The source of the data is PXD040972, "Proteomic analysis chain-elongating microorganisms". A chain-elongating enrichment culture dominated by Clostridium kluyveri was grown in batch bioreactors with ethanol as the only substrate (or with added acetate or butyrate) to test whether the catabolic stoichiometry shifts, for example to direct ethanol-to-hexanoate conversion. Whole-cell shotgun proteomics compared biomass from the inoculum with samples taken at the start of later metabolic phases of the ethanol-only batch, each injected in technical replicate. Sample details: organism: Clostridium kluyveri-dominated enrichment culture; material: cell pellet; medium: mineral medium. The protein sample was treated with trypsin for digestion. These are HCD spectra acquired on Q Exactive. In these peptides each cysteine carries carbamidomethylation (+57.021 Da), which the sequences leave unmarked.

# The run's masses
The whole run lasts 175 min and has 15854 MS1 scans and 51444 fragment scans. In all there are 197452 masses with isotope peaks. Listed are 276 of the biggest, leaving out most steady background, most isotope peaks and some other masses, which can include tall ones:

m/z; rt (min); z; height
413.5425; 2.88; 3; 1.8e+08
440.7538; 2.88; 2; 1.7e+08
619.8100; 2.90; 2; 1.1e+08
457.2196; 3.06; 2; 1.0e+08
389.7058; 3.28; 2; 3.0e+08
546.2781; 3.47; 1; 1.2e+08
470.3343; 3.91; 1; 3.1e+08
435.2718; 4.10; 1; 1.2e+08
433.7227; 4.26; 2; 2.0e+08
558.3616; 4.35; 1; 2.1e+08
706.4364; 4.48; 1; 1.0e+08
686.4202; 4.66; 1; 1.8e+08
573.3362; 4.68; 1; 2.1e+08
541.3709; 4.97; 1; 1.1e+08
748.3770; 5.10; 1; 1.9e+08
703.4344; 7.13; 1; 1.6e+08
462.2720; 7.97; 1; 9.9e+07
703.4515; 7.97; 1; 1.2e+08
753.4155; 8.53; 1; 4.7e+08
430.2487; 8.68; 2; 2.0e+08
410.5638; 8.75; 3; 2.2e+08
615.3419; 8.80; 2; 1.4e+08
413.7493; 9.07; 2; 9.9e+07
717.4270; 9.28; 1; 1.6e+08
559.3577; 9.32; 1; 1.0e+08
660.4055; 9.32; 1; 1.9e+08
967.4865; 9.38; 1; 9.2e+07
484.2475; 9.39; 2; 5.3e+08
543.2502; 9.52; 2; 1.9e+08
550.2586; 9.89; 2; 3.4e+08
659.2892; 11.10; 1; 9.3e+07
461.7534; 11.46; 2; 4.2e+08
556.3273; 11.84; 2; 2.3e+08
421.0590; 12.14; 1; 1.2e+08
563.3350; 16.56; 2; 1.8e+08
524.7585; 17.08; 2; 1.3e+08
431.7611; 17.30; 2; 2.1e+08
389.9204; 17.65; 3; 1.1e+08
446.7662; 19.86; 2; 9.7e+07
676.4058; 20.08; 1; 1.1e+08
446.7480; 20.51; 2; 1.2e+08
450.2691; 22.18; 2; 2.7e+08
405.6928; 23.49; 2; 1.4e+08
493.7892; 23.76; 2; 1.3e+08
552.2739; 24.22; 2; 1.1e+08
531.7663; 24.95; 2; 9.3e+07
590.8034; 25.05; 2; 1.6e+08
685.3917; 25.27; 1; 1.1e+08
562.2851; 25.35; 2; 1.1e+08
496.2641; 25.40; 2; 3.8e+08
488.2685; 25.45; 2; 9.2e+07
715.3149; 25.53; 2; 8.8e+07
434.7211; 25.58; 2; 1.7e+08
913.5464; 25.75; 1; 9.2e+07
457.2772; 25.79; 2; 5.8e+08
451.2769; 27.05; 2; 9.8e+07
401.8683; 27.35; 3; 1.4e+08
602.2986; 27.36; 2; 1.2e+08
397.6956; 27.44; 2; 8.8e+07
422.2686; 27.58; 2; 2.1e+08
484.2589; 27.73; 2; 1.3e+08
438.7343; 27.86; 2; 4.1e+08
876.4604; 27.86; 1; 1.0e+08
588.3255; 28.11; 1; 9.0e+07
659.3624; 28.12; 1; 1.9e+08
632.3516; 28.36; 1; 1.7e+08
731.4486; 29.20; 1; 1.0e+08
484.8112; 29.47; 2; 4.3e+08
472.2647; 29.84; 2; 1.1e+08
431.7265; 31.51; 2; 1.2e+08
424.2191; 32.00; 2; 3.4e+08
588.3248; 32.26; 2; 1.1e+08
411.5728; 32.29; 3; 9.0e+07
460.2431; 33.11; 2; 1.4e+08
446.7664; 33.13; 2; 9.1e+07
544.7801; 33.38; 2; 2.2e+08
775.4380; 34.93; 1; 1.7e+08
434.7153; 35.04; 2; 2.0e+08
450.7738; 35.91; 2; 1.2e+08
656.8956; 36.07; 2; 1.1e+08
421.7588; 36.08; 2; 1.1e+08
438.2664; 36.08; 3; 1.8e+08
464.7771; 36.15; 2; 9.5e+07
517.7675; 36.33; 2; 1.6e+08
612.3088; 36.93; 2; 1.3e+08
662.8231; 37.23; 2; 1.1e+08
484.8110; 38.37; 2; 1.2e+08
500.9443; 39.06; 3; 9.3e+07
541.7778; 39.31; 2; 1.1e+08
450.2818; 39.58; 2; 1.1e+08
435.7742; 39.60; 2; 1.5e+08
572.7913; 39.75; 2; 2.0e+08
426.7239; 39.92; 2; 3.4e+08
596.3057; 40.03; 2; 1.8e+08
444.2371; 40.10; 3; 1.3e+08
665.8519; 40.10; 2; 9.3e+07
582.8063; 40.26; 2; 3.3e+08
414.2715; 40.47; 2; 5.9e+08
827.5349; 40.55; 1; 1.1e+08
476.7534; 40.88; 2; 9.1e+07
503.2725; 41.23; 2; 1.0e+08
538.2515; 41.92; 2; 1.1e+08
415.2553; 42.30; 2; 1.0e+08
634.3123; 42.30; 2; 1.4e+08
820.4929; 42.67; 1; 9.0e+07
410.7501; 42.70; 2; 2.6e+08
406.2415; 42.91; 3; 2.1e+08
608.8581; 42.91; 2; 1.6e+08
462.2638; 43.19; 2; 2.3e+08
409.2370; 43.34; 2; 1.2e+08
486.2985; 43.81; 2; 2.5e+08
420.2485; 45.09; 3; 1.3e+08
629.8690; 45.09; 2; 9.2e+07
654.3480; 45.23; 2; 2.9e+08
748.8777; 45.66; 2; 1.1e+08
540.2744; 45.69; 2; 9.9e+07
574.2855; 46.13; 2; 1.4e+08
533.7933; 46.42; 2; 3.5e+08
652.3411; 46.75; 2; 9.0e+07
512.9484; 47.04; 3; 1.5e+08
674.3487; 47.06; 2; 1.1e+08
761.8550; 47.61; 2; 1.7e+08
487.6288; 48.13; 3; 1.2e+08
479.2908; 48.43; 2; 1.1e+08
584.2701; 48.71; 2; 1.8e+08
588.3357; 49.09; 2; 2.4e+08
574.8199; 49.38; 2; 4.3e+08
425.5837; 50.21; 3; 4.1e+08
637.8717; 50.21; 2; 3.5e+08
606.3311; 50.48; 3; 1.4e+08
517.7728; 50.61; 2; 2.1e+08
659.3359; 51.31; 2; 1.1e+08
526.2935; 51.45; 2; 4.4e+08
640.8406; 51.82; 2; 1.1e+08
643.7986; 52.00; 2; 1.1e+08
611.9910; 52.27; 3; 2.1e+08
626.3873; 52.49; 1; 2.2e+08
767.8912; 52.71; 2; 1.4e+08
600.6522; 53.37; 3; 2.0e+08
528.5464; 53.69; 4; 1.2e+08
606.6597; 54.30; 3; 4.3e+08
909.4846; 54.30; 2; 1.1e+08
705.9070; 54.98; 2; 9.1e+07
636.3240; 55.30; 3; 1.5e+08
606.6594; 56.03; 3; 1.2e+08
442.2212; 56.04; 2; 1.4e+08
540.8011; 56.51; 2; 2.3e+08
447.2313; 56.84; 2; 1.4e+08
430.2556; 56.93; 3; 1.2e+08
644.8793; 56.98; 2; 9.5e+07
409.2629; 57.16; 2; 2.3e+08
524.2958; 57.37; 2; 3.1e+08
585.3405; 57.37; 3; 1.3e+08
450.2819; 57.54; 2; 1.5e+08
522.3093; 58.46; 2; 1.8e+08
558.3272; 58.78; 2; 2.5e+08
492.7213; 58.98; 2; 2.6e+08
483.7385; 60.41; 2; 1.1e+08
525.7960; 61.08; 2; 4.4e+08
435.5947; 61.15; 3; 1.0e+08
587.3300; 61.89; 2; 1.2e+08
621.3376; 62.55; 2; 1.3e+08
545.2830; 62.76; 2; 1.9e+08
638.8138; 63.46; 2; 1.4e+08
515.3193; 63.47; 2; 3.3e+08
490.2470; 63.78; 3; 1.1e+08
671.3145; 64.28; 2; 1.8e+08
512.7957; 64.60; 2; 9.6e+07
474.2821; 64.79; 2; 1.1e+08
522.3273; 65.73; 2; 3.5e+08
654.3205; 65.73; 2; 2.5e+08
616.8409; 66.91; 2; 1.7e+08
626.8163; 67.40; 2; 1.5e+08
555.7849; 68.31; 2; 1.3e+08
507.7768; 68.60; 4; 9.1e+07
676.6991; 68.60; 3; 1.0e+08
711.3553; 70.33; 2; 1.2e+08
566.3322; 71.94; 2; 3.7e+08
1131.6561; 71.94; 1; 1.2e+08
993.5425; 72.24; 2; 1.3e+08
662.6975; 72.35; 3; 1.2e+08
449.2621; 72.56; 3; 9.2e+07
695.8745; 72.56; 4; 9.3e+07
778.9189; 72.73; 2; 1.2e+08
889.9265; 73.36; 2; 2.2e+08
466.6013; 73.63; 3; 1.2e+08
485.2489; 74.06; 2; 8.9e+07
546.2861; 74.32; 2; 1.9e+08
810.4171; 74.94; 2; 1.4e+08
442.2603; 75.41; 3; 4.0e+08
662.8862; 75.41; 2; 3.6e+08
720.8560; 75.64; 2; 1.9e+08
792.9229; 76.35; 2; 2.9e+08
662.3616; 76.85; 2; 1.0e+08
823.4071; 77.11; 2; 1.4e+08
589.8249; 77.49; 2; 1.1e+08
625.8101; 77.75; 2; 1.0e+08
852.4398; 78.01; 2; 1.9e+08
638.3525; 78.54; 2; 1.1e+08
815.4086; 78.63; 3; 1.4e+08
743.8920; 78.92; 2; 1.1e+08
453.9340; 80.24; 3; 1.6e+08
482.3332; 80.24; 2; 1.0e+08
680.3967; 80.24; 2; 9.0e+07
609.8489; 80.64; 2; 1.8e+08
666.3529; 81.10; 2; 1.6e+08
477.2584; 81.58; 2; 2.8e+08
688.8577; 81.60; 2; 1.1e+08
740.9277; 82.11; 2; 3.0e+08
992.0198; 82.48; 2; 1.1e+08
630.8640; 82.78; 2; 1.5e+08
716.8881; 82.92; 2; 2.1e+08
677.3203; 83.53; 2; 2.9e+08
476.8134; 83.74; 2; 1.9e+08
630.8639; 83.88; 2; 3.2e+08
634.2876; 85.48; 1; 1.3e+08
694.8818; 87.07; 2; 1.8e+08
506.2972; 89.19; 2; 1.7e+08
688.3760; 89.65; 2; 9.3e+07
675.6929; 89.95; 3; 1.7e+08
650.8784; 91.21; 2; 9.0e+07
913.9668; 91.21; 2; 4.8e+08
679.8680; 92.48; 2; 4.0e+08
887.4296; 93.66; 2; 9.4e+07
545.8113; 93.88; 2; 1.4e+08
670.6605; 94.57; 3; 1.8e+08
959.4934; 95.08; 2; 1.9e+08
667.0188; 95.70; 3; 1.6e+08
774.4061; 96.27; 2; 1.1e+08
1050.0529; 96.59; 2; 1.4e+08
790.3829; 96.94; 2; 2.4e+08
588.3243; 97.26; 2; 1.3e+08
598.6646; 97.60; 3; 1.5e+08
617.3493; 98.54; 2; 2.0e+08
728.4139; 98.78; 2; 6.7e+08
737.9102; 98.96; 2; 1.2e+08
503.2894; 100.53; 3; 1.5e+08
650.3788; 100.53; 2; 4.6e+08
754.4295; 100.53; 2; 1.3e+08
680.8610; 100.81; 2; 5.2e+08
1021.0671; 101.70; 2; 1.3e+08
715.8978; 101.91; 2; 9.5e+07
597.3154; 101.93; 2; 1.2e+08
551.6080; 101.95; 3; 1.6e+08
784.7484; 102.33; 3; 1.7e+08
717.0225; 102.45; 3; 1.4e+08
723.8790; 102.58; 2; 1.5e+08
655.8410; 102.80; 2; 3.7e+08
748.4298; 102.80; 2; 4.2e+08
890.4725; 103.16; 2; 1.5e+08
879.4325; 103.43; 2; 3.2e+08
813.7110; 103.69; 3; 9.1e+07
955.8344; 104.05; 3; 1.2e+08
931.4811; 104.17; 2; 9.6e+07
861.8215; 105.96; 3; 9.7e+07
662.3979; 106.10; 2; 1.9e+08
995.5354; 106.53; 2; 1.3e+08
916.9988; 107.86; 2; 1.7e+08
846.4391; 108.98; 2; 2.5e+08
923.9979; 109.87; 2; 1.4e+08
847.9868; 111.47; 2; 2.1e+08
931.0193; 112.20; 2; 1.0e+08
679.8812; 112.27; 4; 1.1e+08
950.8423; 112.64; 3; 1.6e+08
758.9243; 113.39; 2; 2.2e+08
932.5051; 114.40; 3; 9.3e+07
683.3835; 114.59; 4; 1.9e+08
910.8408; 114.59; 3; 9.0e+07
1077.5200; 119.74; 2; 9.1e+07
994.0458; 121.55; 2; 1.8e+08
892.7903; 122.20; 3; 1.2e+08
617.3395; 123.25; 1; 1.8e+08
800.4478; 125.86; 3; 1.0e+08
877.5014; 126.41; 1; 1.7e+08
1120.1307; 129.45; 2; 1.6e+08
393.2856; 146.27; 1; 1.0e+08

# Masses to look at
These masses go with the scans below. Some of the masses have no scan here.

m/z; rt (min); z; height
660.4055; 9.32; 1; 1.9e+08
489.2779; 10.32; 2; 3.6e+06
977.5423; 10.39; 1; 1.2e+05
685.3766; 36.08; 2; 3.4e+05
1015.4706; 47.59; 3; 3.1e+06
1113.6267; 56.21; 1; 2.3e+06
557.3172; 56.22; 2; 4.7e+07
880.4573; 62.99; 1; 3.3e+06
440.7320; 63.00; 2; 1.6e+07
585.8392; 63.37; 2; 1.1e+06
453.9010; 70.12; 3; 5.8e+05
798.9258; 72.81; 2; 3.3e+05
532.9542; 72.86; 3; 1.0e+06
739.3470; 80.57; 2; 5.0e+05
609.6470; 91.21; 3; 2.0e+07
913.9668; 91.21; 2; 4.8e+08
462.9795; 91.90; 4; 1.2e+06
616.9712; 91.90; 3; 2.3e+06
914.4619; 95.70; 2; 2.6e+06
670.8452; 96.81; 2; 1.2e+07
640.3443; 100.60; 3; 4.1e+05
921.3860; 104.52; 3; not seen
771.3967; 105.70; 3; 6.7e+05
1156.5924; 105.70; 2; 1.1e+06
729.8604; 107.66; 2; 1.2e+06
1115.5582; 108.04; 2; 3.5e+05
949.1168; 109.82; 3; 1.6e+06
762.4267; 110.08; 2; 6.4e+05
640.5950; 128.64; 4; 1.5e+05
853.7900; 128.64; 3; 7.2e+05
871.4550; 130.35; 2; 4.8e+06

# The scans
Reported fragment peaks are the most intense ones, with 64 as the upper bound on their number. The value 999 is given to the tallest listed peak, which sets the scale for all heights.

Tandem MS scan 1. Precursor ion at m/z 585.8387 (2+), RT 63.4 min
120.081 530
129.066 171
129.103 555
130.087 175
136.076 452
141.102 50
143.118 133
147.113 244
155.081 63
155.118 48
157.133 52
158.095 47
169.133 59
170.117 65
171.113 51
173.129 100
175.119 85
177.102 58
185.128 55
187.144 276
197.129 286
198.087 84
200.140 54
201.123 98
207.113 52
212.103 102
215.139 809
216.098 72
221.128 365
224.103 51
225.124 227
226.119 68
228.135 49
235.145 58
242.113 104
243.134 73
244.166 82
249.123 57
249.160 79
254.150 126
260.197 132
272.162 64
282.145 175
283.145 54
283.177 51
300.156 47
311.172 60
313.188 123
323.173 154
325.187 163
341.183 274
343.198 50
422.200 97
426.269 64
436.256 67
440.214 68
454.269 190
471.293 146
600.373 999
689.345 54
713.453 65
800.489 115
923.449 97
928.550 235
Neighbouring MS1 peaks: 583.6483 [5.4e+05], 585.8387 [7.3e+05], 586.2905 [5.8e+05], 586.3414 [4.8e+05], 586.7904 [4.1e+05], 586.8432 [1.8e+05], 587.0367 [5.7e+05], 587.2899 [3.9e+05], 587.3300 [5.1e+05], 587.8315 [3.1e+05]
Annotation: 147.113 (y1 +K); 260.197 (y2 +I); 600.373 (y6); 713.453 (y7 +I); 800.489 (y8 +S); 928.550 (y10 +GA); 243.134 (b2 +EI); 300.156 (b3 +G); 129.103 (y1-H2O); 130.087 (y1-NH3); 225.124 (b2-H2O); 282.145 (b3-H2O); 440.214 (b5-H2O); 215.139 (a2); 272.162 (a3); 198.087 (internal GAS-H2O); 216.098 (internal GAS); 224.103 (internal PGS-H2O); 242.113 (internal PGS); 341.183 (internal PGSV); 454.269 (internal PGSVI)
Candidates:
* EIGASIPGSVIK (99%)

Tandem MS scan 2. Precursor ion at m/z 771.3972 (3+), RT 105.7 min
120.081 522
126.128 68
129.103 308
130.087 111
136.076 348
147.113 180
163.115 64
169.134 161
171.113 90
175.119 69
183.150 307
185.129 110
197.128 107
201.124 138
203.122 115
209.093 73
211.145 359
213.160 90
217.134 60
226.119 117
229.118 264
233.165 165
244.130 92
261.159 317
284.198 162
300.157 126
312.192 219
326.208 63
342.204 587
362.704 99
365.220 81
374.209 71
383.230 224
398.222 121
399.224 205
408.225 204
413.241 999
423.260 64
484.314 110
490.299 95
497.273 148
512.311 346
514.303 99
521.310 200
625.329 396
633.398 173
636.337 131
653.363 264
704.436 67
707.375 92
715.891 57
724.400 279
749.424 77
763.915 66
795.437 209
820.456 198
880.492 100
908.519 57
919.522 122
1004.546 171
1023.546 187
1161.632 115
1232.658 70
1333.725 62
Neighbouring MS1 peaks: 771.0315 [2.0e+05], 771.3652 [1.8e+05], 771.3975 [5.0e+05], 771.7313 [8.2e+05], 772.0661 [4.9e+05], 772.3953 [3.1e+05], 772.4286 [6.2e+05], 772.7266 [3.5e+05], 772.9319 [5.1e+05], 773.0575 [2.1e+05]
Annotation: 147.113 (y1 +K); 423.260 (y3 +YI); 633.398 (y5 +PL); 704.436 (y6 +A); 1004.546 (y9 +GNE); 129.103 (y1-H2O); 130.087 (y1-NH3); 636.337 (y12-NH3^2+); 203.122 (a2); 120.081 (immonium F); 136.076 (immonium Y)
Candidates:
* MVQQGAFVYGNIGNEAPLYIK (90%)

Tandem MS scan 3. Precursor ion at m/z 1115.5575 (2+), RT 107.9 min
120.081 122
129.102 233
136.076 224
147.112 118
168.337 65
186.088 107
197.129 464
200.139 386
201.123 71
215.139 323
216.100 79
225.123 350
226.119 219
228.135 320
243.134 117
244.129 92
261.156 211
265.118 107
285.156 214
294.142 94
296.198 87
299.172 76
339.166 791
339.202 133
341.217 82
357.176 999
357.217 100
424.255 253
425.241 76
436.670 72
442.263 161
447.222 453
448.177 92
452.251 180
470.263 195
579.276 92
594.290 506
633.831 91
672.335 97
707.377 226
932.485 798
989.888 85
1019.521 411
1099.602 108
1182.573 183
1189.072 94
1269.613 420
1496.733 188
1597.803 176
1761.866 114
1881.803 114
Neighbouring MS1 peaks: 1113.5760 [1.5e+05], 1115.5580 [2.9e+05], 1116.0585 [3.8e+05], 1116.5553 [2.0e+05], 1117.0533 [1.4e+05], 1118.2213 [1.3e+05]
Annotation: 147.112 (y1 +K); 261.156 (y2 +N); 447.222 (y4 +GE); 594.290 (y5 +F); 707.377 (y6 +I); 932.485 (y8 +PQ); 1019.521 (y9 +S); 1182.573 (y10 +Y); 1269.613 (y11 +S); 1496.733 (y14 +GGI); 1597.803 (y15 +T); 243.134 (b2 +EI); 357.176 (b3 +N); 470.263 (b4 +I); 129.102 (y1-H2O); 244.129 (y2-NH3); 225.123 (b2-H2O); 339.166 (b3-H2O); 452.251 (b4-H2O); 215.139 (a2); 442.263 (a4); 200.139 (internal IN-CO); 201.123 (internal IS); 216.100 (internal TGG); 226.119 (internal PQ); 228.135 (internal IN); 265.118 (internal YT); 339.202 (internal PQI); 341.217 (internal INI); 672.335 (internal PQIFGE); 120.081 (immonium F); 136.076 (immonium Y)
Candidates:
* EINIYTGGISYSPQIFGENK (99%)

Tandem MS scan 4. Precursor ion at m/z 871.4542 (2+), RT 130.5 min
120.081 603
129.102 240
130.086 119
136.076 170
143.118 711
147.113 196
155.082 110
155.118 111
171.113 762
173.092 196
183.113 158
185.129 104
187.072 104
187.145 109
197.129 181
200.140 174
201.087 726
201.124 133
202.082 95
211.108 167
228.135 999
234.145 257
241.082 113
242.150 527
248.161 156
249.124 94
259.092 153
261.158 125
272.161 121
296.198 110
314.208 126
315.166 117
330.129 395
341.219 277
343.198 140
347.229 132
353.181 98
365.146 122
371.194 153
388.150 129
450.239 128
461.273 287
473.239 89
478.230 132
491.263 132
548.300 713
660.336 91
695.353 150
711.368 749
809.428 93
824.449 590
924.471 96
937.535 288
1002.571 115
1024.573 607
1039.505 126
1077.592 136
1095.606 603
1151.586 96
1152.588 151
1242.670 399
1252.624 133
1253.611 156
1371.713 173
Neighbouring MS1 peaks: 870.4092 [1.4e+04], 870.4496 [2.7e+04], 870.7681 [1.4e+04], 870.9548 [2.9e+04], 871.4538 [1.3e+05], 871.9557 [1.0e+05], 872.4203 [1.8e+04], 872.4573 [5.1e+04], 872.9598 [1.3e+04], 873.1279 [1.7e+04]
Annotation: 147.113 (y1 +K); 248.161 (y2 +T); 491.263 (y4 +GW); 695.353 (y6 +FG); 1151.586 (y10); 1252.624 (y11 +T); 228.135 (b2 +IN); 341.219 (b3 +L); 129.102 (y1-H2O); 130.086 (y1-NH3); 211.108 (b2-NH3); 200.140 (a2); 120.081 (immonium F); 1152.588 (y10 13C)
Candidates:
* INLFTIDDLFGGWTK at M+2 (99%)

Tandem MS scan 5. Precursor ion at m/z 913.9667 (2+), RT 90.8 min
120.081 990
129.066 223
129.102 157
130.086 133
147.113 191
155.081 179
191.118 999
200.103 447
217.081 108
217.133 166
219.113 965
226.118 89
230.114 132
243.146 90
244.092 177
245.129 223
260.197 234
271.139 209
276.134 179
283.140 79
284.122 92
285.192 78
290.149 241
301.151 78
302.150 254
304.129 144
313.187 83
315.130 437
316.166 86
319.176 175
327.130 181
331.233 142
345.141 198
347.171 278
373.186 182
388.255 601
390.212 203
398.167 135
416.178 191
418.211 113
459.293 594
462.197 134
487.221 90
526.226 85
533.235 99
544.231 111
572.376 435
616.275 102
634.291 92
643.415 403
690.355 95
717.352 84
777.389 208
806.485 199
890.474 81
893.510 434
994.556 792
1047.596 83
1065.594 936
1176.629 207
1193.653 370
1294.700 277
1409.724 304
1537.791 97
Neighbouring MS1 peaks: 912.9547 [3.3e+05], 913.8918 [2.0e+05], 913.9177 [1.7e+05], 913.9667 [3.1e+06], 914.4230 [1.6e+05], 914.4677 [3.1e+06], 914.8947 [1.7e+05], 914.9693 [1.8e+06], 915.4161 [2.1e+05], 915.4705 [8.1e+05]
Annotation: 147.113 (y1 +K); 260.197 (y2 +L); 331.233 (y3 +A); 388.255 (y4 +G); 459.293 (y5 +A); 572.376 (y6 +L); 643.415 (y7 +A); 893.510 (y9 +SY); 994.556 (y10 +T); 1065.594 (y11 +A); 1193.653 (y12 +Q); 1294.700 (y13 +T); 1409.724 (y14 +D); 1537.791 (y16 +GA); 219.113 (b2 +AF); 290.149 (b3 +A); 347.171 (b4 +G); 418.211 (b5 +A); 533.235 (b6 +D); 129.102 (y1-H2O); 130.086 (y1-NH3); 1176.629 (y12-NH3); 616.275 (b7-H2O); 191.118 (a2); 319.176 (a4); 390.212 (a5); 129.066 (internal AG); 200.103 (internal QA); 217.081 (internal DT); 230.114 (internal TQ); 244.092 (internal GAD); 276.134 (internal FAG); 283.140 (internal TQA-H2O); 301.151 (internal TQA); 313.187 (internal ALAG); 315.130 (internal AGAD); 327.130 (internal DTQ-H2O); 345.141 (internal DTQ); 416.178 (internal ADTQ); 120.081 (immonium F)
Candidates:
* AFAGADTQATSYALAGALK (99%)

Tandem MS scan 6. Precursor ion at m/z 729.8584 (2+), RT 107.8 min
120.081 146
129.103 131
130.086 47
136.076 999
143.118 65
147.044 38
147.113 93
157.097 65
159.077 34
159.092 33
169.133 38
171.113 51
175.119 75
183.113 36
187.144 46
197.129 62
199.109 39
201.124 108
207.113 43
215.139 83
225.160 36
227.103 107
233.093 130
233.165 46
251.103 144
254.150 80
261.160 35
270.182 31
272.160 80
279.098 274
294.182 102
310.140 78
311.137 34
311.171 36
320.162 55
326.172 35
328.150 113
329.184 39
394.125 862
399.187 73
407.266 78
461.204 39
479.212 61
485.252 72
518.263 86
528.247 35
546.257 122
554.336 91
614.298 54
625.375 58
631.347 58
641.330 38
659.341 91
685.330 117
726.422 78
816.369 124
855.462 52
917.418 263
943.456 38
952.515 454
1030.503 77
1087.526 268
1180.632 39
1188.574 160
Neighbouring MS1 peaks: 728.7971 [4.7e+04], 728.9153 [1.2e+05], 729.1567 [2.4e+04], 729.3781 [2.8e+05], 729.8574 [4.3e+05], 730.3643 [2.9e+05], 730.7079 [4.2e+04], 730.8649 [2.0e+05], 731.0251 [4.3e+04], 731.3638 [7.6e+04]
Annotation: 147.113 (y1 +K); 294.182 (y2 +F); 407.266 (y3 +L); 554.336 (y4 +F); 625.375 (y5 +A); 726.422 (y6 +T); 855.462 (y7 +E); 952.515 (y8 +P); 1180.632 (y10 +DL); 279.098 (b2 +YD); 394.125 (b3 +D); 129.103 (y1-H2O); 130.086 (y1-NH3); 251.103 (a2); 199.109 (internal PE-CO); 227.103 (internal PE); 233.165 (internal FL-CO); 261.160 (internal FL); 310.140 (internal PET-H2O); 320.162 (internal TAF); 326.172 (internal DLP); 328.150 (internal PET); 399.187 (internal PETA); 546.257 (internal PETAF); 659.341 (internal PETAFL); 120.081 (immonium F); 136.076 (immonium Y)
Candidates:
* YDDLPETAFLFK (99%)

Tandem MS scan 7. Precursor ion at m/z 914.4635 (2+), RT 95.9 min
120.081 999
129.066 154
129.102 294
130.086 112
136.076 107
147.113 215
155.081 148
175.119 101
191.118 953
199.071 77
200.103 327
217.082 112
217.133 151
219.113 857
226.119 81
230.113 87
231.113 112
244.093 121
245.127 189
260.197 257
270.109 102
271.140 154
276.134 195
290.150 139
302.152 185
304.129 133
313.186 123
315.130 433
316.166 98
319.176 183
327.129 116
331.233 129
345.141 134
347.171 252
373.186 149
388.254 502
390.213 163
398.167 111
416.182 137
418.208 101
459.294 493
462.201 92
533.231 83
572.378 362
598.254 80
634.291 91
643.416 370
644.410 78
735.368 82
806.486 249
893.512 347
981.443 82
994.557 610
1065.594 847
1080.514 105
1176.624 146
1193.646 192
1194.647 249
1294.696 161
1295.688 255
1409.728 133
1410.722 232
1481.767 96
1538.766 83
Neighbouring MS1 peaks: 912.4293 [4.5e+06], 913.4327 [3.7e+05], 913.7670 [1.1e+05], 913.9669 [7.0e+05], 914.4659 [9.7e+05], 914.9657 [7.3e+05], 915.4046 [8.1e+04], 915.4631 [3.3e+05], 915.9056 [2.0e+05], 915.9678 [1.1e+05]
Annotation: 147.113 (y1 +K); 260.197 (y2 +L); 331.233 (y3 +A); 388.254 (y4 +G); 459.294 (y5 +A); 572.378 (y6 +L); 643.416 (y7 +A); 806.486 (y8 +Y); 893.512 (y9 +S); 994.557 (y10 +T); 1065.594 (y11 +A); 1193.646 (y12 +Q); 1294.696 (y13 +T); 1409.728 (y14 +D); 219.113 (b2 +AF); 290.150 (b3 +A); 347.171 (b4 +G); 418.208 (b5 +A); 533.231 (b6 +D); 634.291 (b7 +T); 129.102 (y1-H2O); 130.086 (y1-NH3); 1176.624 (y12-NH3); 191.118 (a2); 319.176 (a4); 390.213 (a5); 129.066 (internal AG); 199.071 (internal DT-H2O); 200.103 (internal QA); 217.082 (internal DT); 230.113 (internal TQ); 244.093 (internal GAD); 276.134 (internal FAG); 313.186 (internal ALAG); 315.130 (internal AGAD); 327.129 (internal DTQ-H2O); 345.141 (internal DTQ); 120.081 (immonium F); 136.076 (immonium Y); 1194.647 (y12 13C); 1410.722 (y14 13C)
Candidates:
* AFAGADTQATSYALAGALK at M+1 (60%)
* AFAGADTQ[+0.9840]ATSYALAGALK (30%)
Deamidation and a 13C precursor both add about 1 Da.

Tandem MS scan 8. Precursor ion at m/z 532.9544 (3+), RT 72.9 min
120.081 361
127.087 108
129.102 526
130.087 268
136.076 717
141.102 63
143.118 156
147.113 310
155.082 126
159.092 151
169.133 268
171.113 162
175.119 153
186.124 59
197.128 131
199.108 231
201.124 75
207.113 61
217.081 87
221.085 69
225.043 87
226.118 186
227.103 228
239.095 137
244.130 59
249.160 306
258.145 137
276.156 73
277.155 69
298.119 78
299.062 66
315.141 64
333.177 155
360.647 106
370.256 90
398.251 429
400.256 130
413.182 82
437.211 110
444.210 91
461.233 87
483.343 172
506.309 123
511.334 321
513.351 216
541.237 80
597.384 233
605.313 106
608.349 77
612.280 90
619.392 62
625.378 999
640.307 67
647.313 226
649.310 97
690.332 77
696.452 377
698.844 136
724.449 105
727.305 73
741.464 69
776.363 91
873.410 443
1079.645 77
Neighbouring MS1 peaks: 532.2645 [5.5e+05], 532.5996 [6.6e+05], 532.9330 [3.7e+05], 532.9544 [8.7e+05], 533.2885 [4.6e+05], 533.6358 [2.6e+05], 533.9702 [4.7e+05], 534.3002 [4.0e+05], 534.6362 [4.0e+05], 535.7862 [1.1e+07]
Annotation: 147.113 (y1 +K); 333.177 (y3 +AD); 461.233 (y4 +Q); 647.313 (y5 +W); 776.363 (y6 +E); 873.410 (y7 +P); 437.211 (y7^2+); 398.251 (b4); 511.334 (b5 +I); 625.378 (b6 +N); 724.449 (b7 +V); 129.102 (y1-H2O); 130.087 (y1-NH3); 244.130 (y2-H2O); 444.210 (y4-NH3); 608.349 (b6-NH3); 370.256 (a4); 483.343 (a5); 597.384 (a6); 696.452 (a7); 413.182 (internal PEW); 541.237 (internal PEWQ); 612.280 (internal PEWQA); 727.305 (internal PEWQAD); 159.092 (immonium W)
Candidates:
* RGIAINVPEWQADK (99%)

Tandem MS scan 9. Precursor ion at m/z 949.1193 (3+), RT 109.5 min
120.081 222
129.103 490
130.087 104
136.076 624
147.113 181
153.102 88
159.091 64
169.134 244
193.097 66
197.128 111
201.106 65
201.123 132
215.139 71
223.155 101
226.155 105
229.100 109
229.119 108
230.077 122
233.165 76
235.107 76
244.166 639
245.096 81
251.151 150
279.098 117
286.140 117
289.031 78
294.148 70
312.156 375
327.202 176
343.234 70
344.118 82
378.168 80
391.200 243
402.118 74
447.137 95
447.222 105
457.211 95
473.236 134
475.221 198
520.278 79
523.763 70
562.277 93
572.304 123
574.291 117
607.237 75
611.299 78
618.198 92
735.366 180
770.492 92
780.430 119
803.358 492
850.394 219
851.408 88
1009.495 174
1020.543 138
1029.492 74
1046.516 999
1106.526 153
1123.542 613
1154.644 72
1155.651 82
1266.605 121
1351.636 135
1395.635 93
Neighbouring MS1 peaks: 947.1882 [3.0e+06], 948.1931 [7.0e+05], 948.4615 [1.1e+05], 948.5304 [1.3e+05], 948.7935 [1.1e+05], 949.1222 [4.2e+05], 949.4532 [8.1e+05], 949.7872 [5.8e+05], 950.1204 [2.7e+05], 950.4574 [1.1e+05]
Annotation: 147.113 (y1 +K); 244.166 (y2 +P); 473.236 (y4 +ND); 572.304 (y5 +V); 735.366 (y6 +Y); 850.394 (y7 +D); 1046.516 (y9 +PV); 523.763 (y9^2+); 1266.605 (y11 +GY); 1395.635 (y12 +E); 520.278 (b4); 780.430 (b6 +FI); 1009.495 (b8 +ND); 1123.542 (b9 +N); 562.277 (b9^2+); 1351.636 (b11 +PM); 129.103 (y1-H2O); 130.087 (y1-NH3); 226.155 (y2-H2O); 1029.492 (y9-NH3); 1106.526 (b9-NH3); 169.134 (internal PV-CO); 197.128 (internal PV); 201.106 (internal PM-CO); 201.123 (internal VE-CO); 229.100 (internal PM); 229.119 (internal VE); 230.077 (internal ND); 279.098 (internal YD); 286.140 (internal VEG); 312.156 (internal PVD); 344.118 (internal NDN); 378.168 (internal VDY); 457.211 (internal PMVE); 475.221 (internal YPVD); 574.291 (internal PVDYV); 120.081 (immonium F); 136.076 (immonium Y)
Candidates:
* KLYDFINDNPMVEGYPVDYVNDPK (99%)

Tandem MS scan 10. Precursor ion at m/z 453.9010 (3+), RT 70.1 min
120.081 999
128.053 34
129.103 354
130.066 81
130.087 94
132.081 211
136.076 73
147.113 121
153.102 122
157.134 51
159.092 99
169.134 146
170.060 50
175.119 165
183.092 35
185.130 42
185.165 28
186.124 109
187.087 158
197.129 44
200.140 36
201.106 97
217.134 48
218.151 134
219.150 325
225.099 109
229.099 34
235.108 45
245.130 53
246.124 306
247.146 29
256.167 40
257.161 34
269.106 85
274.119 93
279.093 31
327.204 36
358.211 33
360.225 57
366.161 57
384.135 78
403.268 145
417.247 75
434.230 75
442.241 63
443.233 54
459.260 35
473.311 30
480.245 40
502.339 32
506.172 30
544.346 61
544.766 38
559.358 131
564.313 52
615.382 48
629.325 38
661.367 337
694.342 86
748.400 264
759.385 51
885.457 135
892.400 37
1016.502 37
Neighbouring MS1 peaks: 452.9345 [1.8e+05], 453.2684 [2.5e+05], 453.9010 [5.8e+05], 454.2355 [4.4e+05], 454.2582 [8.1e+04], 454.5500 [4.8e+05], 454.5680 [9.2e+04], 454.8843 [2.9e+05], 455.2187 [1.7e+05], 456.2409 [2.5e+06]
Annotation: 175.119 (y1 +R); 417.247 (y3 +IE); 564.313 (y4 +F); 661.367 (y5 +P); 748.400 (y6 +S); 885.457 (y7 +H); 443.233 (y7^2+); 1016.502 (y8 +M); 247.146 (b2 +VF); 434.230 (y7-H2O^2+); 219.150 (a2); 358.211 (internal PFI); 366.161 (internal PMH); 120.081 (immonium F)
Candidates:
* VFPMHSPFIER (99%)

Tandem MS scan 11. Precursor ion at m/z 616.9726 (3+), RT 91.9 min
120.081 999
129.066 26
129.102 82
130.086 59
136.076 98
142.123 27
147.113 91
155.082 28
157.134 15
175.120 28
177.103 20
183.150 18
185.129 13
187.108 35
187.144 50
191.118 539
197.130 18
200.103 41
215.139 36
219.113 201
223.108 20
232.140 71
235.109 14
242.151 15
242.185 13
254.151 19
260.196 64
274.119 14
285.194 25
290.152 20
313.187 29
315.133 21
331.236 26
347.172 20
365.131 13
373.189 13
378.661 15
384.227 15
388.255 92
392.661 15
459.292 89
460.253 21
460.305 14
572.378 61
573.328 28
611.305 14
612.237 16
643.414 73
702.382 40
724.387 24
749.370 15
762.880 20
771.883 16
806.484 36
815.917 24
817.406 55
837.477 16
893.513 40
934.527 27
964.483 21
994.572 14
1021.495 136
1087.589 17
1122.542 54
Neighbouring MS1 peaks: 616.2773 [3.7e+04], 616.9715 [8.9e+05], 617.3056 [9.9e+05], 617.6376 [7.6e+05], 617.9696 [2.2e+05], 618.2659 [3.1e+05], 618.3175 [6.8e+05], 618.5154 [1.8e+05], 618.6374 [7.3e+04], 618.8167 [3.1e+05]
Compared with scan 5, this peptide measures about 21.98 Da heavier. Shared peaks include scan 5's y2, y3, y4, y5, y6, y7, y9 and y10.
Annotation: 147.113 (y1 +K); 260.196 (y2 +L); 331.236 (y3 +A); 388.255 (y4 +G); 459.292 (y5 +A); 572.378 (y6 +L); 643.414 (y7 +A); 806.484 (y8 +Y); 893.513 (y9 +S); 994.572 (y10 +T); 815.917 (y17^2+); 219.113 (b2 +AF); 290.152 (b3 +A); 347.172 (b4 +G); 129.102 (y1-H2O); 130.086 (y1-NH3); 242.185 (y2-H2O); 771.883 (y16-NH3^2+); 191.118 (a2); 611.305 (p-NH3^3+); 129.066 (internal AG); 157.134 (internal AL-CO); 185.129 (internal AL); 200.103 (internal QA); 235.109 (internal YA); 242.151 (internal LAG); 313.187 (internal ALAG); 120.081 (immonium F); 136.076 (immonium Y)
Candidates:
* AFAGADTQATSYALAGALK and a sodium ion in place of a proton (+21.982 Da), position not fixed by the fragments (90%)

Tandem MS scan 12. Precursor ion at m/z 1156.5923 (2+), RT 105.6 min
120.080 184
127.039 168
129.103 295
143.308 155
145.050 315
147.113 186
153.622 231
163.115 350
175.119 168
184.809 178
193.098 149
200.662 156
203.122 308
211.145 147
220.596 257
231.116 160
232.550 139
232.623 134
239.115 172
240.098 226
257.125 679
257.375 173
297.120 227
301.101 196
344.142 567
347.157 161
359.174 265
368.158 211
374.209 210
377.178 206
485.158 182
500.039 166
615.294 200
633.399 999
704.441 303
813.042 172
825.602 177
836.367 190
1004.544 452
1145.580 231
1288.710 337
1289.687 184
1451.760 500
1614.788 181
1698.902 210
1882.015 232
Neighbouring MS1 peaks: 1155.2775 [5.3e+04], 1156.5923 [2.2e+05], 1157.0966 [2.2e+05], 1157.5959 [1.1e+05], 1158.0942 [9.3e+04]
Same neutral mass as scan 2, at another charge and at about the same time. Recurring here: scan 2's y1, y5, y6 and y9.
Annotation: 147.113 (y1 +K); 633.399 (y5); 704.441 (y6 +A); 1004.544 (y9 +GNE); 1451.760 (y13); 231.116 (b2 +MV); 359.174 (b3 +Q); 615.294 (b6 +QGA); 129.103 (y1-H2O); 203.122 (a2); 257.125 (internal QGA); 374.209 (internal PLY); 120.080 (immonium F)
Candidates:
* MVQQGAFVYGNIGNEAPLYIK (90%)

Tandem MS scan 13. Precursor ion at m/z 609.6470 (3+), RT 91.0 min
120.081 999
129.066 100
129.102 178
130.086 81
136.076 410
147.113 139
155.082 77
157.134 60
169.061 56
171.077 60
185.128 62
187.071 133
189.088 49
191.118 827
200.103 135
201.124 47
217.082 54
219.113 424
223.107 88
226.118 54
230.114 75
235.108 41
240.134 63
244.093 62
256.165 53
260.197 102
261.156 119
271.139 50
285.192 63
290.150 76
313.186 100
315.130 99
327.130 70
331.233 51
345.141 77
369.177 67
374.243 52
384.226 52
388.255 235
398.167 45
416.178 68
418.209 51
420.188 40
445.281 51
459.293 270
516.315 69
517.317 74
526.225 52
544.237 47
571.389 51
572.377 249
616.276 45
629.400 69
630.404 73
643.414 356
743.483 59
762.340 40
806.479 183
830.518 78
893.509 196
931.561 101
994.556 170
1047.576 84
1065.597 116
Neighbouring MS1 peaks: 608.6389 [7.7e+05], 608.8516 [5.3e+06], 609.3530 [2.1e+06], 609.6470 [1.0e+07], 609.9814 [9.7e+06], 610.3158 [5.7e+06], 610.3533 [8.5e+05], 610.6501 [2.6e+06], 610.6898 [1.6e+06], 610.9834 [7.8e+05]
The same neutral mass as scan 5, in a different charge state and at about the same time. Recurring here: that scan's y3, y4, y5, y6, y7, y9, y10 and y11.
Annotation: 147.113 (y1 +K); 260.197 (y2 +L); 331.233 (y3 +A); 388.255 (y4 +G); 459.293 (y5 +A); 572.377 (y6 +L); 643.414 (y7 +A); 806.479 (y8 +Y); 893.509 (y9 +S); 994.556 (y10 +T); 1065.597 (y11 +A); 219.113 (b2 +AF); 290.150 (b3 +A); 418.209 (b5 +GA); 762.340 (b8 +DTQ); 129.102 (y1-H2O); 130.086 (y1-NH3); 1047.576 (y11-H2O); 616.276 (b7-H2O); 191.118 (a2); 129.066 (internal AG); 157.134 (internal AL-CO); 171.077 (internal TS-H2O); 185.128 (internal AL); 189.088 (internal TS); 200.103 (internal QA); 217.082 (internal DT); 230.114 (internal TQ); 235.108 (internal YA); 244.093 (internal GAD); 256.165 (internal ALA); 313.186 (internal ALAG); 315.130 (internal AGAD); 327.130 (internal DTQ-H2O); 345.141 (internal DTQ); 416.178 (internal ADTQ); 120.081 (immonium F); 136.076 (immonium Y)
Candidates:
* AFAGADTQATSYALAGALK (99%)
Another precursor seems to contribute: EGVTSLIAAINK (2+, m/z 608.35): 187.071 (b2); 261.156 (y2); 374.243 (y3); 445.281 (y4); 516.315 (y5); 629.400 (y6)

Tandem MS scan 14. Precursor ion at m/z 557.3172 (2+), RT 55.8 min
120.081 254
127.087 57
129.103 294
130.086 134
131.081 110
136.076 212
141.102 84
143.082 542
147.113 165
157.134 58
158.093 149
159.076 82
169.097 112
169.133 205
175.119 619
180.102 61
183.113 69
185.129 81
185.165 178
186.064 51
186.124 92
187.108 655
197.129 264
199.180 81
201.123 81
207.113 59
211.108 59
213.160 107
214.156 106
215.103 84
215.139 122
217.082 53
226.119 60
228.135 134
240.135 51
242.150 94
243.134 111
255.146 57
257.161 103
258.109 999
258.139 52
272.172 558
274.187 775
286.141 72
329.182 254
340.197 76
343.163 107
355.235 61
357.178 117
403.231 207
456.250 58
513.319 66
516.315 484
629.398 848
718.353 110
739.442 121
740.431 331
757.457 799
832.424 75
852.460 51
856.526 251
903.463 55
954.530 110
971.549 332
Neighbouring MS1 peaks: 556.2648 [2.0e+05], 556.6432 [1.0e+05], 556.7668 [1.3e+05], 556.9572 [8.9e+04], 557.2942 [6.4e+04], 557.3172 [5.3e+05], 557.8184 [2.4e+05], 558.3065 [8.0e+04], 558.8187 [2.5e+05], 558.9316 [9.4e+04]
Annotation: 175.119 (y1 +R); 274.187 (y2 +V); 403.231 (y3 +E); 516.315 (y4 +I); 629.398 (y5 +L); 757.457 (y6 +Q); 856.526 (y7 +V); 971.549 (y8 +D); 143.082 (b2 +AA); 258.109 (b3 +D); 357.178 (b4 +V); 158.093 (y1-NH3); 257.161 (y2-NH3); 739.442 (y6-H2O); 740.431 (y6-NH3); 954.530 (y8-NH3); 329.182 (a4); 187.108 (internal DV-CO); 214.156 (internal QL-CO); 215.103 (internal DV); 215.139 (internal IE-CO); 228.135 (internal VQ); 242.150 (internal QL); 243.134 (internal IE); 286.141 (internal ADV); 343.163 (internal DVQ); 355.235 (internal QLI)
Candidates:
* AADVQLIEVR (99%)

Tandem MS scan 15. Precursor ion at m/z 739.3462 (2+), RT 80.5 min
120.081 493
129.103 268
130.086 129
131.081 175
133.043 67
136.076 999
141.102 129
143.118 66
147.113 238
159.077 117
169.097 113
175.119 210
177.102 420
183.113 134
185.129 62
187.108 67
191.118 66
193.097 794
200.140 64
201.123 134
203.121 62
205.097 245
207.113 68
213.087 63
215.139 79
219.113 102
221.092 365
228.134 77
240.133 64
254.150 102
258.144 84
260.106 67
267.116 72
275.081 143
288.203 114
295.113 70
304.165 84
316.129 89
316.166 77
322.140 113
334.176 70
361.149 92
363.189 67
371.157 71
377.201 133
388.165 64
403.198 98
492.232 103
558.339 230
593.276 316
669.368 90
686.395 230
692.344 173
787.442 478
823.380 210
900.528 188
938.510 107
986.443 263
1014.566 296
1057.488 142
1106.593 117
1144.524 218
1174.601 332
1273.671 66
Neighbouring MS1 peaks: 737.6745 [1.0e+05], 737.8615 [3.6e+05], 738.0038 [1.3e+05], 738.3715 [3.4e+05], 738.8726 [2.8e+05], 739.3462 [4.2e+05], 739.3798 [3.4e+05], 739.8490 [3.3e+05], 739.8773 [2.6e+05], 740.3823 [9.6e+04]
Annotation: 147.113 (y1 +K); 377.201 (y3 +TE); 492.232 (y4 +D); 593.276 (y5 +T); 692.344 (y6 +V); 823.380 (y7 +M); 986.443 (y8 +Y); 1057.488 (y9 +A); 1144.524 (y10 +S); 221.092 (b2 +GY); 334.176 (b3 +L); 129.103 (y1-H2O); 130.086 (y1-NH3); 258.144 (y2-H2O); 316.166 (b3-H2O); 403.198 (b4-H2O); 193.097 (a2); 322.140 (internal SAY); 136.076 (immonium Y)
Candidates:
* GYLSAYMVTDTEK (99%)

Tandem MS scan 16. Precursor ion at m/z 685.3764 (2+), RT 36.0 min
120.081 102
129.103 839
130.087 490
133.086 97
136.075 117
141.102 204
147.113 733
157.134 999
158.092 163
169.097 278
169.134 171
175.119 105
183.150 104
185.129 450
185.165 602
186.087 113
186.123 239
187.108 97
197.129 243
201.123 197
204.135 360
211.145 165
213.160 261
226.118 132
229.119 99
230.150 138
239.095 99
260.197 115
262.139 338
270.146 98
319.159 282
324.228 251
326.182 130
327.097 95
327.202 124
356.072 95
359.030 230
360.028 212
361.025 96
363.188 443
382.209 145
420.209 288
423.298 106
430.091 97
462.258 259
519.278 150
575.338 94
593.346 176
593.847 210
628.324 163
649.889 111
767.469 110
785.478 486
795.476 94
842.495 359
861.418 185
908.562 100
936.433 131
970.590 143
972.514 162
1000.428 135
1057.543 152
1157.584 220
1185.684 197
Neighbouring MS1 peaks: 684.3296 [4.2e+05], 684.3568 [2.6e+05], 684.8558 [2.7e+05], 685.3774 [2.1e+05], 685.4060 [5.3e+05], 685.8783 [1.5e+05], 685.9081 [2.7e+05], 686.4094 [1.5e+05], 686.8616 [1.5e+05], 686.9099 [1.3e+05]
Annotation: 147.113 (y1 +K); 260.197 (y2 +L); 972.514 (y8); 1157.584 (y10 +NA); 213.160 (b2 +IV); 327.202 (b3 +N); 129.103 (y1-H2O); 130.087 (y1-NH3); 185.165 (a2)
Candidates:
* IVNANNNQELLK (90%)

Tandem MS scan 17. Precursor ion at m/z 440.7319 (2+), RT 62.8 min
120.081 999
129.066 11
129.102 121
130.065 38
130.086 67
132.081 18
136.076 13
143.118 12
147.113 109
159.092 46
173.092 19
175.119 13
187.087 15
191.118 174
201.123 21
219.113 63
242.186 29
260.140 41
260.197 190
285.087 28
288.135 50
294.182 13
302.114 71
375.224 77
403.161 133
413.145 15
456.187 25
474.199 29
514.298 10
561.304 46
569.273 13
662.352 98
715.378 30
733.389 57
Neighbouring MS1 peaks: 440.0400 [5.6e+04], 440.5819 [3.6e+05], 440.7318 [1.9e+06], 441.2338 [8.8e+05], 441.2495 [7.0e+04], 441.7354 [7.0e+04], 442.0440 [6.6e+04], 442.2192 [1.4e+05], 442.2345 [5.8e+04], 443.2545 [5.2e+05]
Annotation: 147.113 (y1 +K); 260.197 (y2 +L); 375.224 (y3 +D); 561.304 (y4 +W); 662.352 (y5 +T); 733.389 (y6 +A); 219.113 (b2 +FA); 129.102 (y1-H2O); 130.086 (y1-NH3); 242.186 (y2-H2O); 715.378 (y6-H2O); 191.118 (a2); 173.092 (internal AT); 260.140 (internal TW-CO); 288.135 (internal TW); 302.114 (internal WD); 403.161 (internal TWD); 474.199 (internal ATWD); 120.081 (immonium F); 159.092 (immonium W)
Candidates:
* FATWDLK (99%)

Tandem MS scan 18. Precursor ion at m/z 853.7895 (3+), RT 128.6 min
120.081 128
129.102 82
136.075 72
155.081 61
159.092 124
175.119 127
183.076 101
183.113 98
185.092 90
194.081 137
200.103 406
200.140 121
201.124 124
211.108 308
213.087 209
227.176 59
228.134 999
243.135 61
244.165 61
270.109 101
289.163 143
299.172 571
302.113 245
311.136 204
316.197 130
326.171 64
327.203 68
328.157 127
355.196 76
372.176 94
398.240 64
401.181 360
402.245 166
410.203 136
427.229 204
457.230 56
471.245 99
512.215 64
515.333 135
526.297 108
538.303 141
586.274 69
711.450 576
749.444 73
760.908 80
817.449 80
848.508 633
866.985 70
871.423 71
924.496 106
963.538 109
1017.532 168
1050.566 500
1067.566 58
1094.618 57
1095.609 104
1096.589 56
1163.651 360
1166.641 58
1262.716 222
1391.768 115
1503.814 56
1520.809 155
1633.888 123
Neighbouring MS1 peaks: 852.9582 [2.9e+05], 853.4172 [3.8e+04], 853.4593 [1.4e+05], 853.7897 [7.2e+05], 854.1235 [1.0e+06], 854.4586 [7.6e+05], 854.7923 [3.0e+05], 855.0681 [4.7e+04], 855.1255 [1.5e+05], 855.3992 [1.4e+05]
Annotation: 175.119 (y1 +R); 289.163 (y2 +N); 402.245 (y3 +L); 515.333 (y4 +L); 711.450 (y6 +PV); 848.508 (y7 +H); 963.538 (y8 +D); 1050.566 (y9 +S); 1163.651 (y10 +I); 1262.716 (y11 +V); 1391.768 (y12 +E); 1520.809 (y13 +E); 760.908 (y13^2+); 1633.888 (y14 +L); 817.449 (y14^2+); 866.985 (y15^2+ +V); 924.496 (y16^2+ +D); 1017.532 (y17^2+ +W); 228.134 (b2 +VQ); 299.172 (b3 +A); 427.229 (b4 +Q); 526.297 (b5 +V); 211.108 (b2-NH3); 410.203 (b4-NH3); 200.140 (a2); 183.113 (internal IS-H2O); 200.103 (internal QA); 201.124 (internal IS); 227.176 (internal LL); 243.135 (internal LE); 302.113 (internal WD); 372.176 (internal LEE); 401.181 (internal VWD); 457.230 (internal DVLE); 471.245 (internal VLEE); 159.092 (immonium W)
Candidates:
* VQAQVWDVLEEVISDHPVLLNR (99%)

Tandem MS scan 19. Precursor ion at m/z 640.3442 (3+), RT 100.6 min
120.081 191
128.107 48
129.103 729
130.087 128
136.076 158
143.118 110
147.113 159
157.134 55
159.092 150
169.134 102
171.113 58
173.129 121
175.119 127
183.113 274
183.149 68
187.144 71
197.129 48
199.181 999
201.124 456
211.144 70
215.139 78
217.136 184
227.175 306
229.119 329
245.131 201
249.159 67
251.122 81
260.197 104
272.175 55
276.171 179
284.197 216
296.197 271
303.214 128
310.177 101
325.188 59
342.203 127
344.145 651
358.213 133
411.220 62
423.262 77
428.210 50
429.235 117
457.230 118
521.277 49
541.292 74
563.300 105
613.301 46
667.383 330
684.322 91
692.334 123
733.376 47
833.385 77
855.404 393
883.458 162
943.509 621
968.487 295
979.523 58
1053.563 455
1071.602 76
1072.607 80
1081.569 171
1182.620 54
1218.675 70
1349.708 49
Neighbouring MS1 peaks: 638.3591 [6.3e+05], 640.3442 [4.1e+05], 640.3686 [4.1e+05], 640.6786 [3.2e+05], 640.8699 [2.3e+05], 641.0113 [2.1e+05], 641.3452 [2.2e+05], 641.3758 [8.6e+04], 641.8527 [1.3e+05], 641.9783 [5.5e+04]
Annotation: 147.113 (y1 +K); 260.197 (y2 +I); 733.376 (y6); 943.509 (y8 +PL); 1071.602 (y9 +K); 1218.675 (y10 +F); 1349.708 (y11 +M); 229.119 (b2 +LD); 344.145 (b3 +D); 457.230 (b4 +I); 129.103 (y1-H2O); 130.087 (y1-NH3); 201.124 (a2); 429.235 (a4); 325.188 (internal PLN); 342.203 (internal DII); 358.213 (internal IIM); 684.322 (internal PLNTEE); 120.081 (immonium F); 1072.607 (y9 13C)
Candidates:
* LDDIIMFKPLNTEEIK (99%)

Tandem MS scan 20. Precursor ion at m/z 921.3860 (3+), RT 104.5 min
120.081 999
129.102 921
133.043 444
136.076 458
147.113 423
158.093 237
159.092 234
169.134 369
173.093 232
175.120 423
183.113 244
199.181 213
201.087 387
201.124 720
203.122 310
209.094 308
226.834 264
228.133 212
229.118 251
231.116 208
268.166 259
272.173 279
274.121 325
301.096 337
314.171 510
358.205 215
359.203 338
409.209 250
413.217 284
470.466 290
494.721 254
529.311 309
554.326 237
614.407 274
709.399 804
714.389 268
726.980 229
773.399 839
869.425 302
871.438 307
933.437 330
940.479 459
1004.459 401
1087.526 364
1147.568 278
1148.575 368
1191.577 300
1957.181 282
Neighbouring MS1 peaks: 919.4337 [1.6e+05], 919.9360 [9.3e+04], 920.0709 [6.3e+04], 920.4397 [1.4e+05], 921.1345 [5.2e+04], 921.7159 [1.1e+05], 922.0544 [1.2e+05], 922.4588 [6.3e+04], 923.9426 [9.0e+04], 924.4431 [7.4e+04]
Annotation: 175.120 (y1 +R); 272.173 (y2 +P); 359.203 (y3 +S); 529.311 (y5 +GL); 773.399 (y7 +PM[+15.9949]); 933.437 (y8 +C); 1004.459 (y9 +A); 201.087 (b2 +EA); 314.171 (b3 +I); 158.093 (y1-NH3); 228.133 (y4-NH3^2+); 709.399 (y7-CH4SO); 173.093 (a2); 120.081 (immonium F); 133.043 (immonium C(cam))
Candidates:
* EAIICCQCGVCEMFACPM[+15.9949]GLSPR (90%)

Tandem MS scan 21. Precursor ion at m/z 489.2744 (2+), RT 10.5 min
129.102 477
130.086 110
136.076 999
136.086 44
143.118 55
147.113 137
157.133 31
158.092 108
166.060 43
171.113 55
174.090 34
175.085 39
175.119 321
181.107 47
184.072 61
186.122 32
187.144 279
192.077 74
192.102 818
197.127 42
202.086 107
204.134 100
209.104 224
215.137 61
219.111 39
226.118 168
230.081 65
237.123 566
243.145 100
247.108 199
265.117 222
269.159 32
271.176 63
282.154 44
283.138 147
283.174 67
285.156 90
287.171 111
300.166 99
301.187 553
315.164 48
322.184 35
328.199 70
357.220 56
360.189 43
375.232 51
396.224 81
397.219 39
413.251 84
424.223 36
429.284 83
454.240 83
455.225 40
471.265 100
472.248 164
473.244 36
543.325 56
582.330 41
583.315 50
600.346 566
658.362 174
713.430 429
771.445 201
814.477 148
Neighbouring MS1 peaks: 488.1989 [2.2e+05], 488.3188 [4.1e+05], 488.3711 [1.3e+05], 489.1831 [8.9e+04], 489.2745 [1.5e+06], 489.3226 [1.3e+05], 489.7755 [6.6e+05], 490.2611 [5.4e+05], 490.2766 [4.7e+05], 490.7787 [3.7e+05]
Annotation: 147.113 (y1 +K); 204.134 (y2 +G); 301.187 (y3 +P); 429.284 (y4 +K); 543.325 (y5 +N); 600.346 (y6 +G); 713.430 (y7 +I); 357.220 (y7^2+); 814.477 (y8 +T); 265.117 (b2 +YT); 129.102 (y1-H2O); 130.086 (y1-NH3); 186.122 (y2-H2O); 283.174 (y3-H2O); 583.315 (y6-NH3); 247.108 (b2-H2O); 360.189 (b3-H2O); 237.123 (a2); 143.118 (internal IG-CO); 171.113 (internal IG); 187.144 (internal TI-CO); 197.127 (internal TI-H2O); 215.137 (internal TI); 243.145 (internal NK); 285.156 (internal IGN); 300.166 (internal GNK); 397.219 (internal GNKP); 413.251 (internal IGNK); 136.076 (immonium Y)
Candidates:
* YTIGNKPGK (99%)

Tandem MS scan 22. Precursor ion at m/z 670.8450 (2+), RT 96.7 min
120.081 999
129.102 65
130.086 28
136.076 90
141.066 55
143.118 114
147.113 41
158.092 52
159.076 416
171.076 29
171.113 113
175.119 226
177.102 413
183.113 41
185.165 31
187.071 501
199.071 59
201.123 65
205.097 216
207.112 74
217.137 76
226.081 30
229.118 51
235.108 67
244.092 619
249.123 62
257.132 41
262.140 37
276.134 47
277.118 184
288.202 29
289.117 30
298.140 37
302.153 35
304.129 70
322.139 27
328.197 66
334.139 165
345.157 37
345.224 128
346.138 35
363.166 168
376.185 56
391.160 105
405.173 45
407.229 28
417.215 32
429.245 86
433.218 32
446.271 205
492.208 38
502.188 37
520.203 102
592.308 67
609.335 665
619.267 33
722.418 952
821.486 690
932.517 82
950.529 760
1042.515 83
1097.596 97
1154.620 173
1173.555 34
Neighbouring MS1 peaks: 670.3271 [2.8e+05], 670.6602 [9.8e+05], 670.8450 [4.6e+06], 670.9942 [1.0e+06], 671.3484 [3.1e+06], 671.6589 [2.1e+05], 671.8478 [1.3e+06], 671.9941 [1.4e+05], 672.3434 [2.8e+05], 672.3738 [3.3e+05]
Annotation: 175.119 (y1 +R); 288.202 (y2 +L); 345.224 (y3 +G); 446.271 (y4 +T); 609.335 (y5 +Y); 722.418 (y6 +I); 821.486 (y7 +V); 950.529 (y8 +E); 1097.596 (y9 +F); 1154.620 (y10 +G); 187.071 (b2 +DA); 244.092 (b3 +G); 391.160 (b4 +F); 520.203 (b5 +E); 619.267 (b6 +V); 158.092 (y1-NH3); 328.197 (y3-NH3); 429.245 (y4-NH3); 592.308 (y5-NH3); 932.517 (y8-H2O); 226.081 (b3-H2O); 502.188 (b5-H2O); 159.076 (a2); 363.166 (a4); 492.208 (a5); 143.118 (internal GL-CO); 171.113 (internal GL); 177.102 (internal GF-CO); 201.123 (internal EV-CO); 205.097 (internal GF); 229.118 (internal EV); 249.123 (internal FE-CO); 276.134 (internal AGF); 277.118 (internal FE); 304.129 (internal YTG-H2O); 322.139 (internal YTG); 334.139 (internal GFE); 376.185 (internal FEV); 405.173 (internal AGFE); 120.081 (immonium F); 136.076 (immonium Y)
Candidates:
* DAGFEVIYTGLR (99%)

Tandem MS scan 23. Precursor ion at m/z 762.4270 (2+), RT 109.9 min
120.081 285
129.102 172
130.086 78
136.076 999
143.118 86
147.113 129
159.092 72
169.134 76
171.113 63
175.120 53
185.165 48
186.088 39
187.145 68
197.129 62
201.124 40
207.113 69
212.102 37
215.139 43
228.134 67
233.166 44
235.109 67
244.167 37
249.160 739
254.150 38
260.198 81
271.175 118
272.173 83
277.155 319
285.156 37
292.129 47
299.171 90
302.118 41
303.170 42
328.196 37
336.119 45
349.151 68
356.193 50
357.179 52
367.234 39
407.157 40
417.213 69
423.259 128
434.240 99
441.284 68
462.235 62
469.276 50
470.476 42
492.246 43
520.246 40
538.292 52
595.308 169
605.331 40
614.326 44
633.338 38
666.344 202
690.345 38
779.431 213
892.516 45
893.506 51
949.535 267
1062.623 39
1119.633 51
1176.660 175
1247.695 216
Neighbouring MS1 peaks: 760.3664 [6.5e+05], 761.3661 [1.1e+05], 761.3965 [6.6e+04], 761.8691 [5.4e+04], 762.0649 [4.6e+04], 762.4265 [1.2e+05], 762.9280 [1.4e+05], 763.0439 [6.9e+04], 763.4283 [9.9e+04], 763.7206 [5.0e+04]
Annotation: 147.113 (y1 +K); 260.198 (y2 +L); 423.259 (y3 +Y); 538.292 (y4 +D); 595.308 (y5 +G); 666.344 (y6 +A); 779.431 (y7 +L); 892.516 (y8 +I); 949.535 (y9 +G); 1062.623 (y10 +L); 1119.633 (y11 +G); 1176.660 (y12 +G); 1247.695 (y13 +A); 277.155 (b2 +IY); 462.235 (b5 +AGG); 129.102 (y1-H2O); 130.086 (y1-NH3); 614.326 (b7-H2O); 249.160 (a2); 434.240 (a5); 143.118 (internal GL-CO); 171.113 (internal GL); 186.088 (internal AGG); 207.113 (internal YA-CO); 228.134 (internal GGL); 235.109 (internal YA); 285.156 (internal GGLG); 292.129 (internal YAG); 299.171 (internal AGGL); 336.119 (internal GDY); 349.151 (internal YAGG); 357.179 (internal LAGD); 407.157 (internal AGDY); 136.076 (immonium Y)
Candidates:
* IYAGGLGILAGDYLK (99%)

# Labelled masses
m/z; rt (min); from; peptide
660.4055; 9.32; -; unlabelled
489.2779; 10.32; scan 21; YTIGNKPGK
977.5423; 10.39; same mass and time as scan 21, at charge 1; YTIGNKPGK
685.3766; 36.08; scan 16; IVNANNNQELLK
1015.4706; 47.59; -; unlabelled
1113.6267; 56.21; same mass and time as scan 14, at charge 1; AADVQLIEVR
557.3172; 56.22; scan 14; AADVQLIEVR
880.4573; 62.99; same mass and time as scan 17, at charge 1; FATWDLK
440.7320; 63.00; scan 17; FATWDLK
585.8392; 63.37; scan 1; EIGASIPGSVIK
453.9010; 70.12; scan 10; VFPMHSPFIER
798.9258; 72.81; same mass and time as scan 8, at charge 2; RGIAINVPEWQADK
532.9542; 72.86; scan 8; RGIAINVPEWQADK
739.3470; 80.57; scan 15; GYLSAYMVTDTEK
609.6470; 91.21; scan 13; AFAGADTQATSYALAGALK
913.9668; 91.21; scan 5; AFAGADTQATSYALAGALK
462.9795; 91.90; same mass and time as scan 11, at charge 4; AFAGADTQATSYALAGALK plus a sodium ion in place of a proton (+21.982 Da), site not determined
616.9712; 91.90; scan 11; AFAGADTQATSYALAGALK with a sodium ion in place of a proton (+21.982 Da); the site is not settled
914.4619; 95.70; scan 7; AFAGADTQATSYALAGALK at M+1 (uncertain)
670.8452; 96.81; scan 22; DAGFEVIYTGLR
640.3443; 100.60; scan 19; LDDIIMFKPLNTEEIK
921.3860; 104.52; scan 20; EAIICCQCGVCEMFACPM[+15.9949]GLSPR
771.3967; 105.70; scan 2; MVQQGAFVYGNIGNEAPLYIK
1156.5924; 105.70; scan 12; MVQQGAFVYGNIGNEAPLYIK
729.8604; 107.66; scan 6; YDDLPETAFLFK
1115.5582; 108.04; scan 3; EINIYTGGISYSPQIFGENK
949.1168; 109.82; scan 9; KLYDFINDNPMVEGYPVDYVNDPK
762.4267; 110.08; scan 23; IYAGGLGILAGDYLK
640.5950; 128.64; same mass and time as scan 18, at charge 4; VQAQVWDVLEEVISDHPVLLNR
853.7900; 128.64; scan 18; VQAQVWDVLEEVISDHPVLLNR
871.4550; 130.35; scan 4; INLFTIDDLFGGWTK at M+2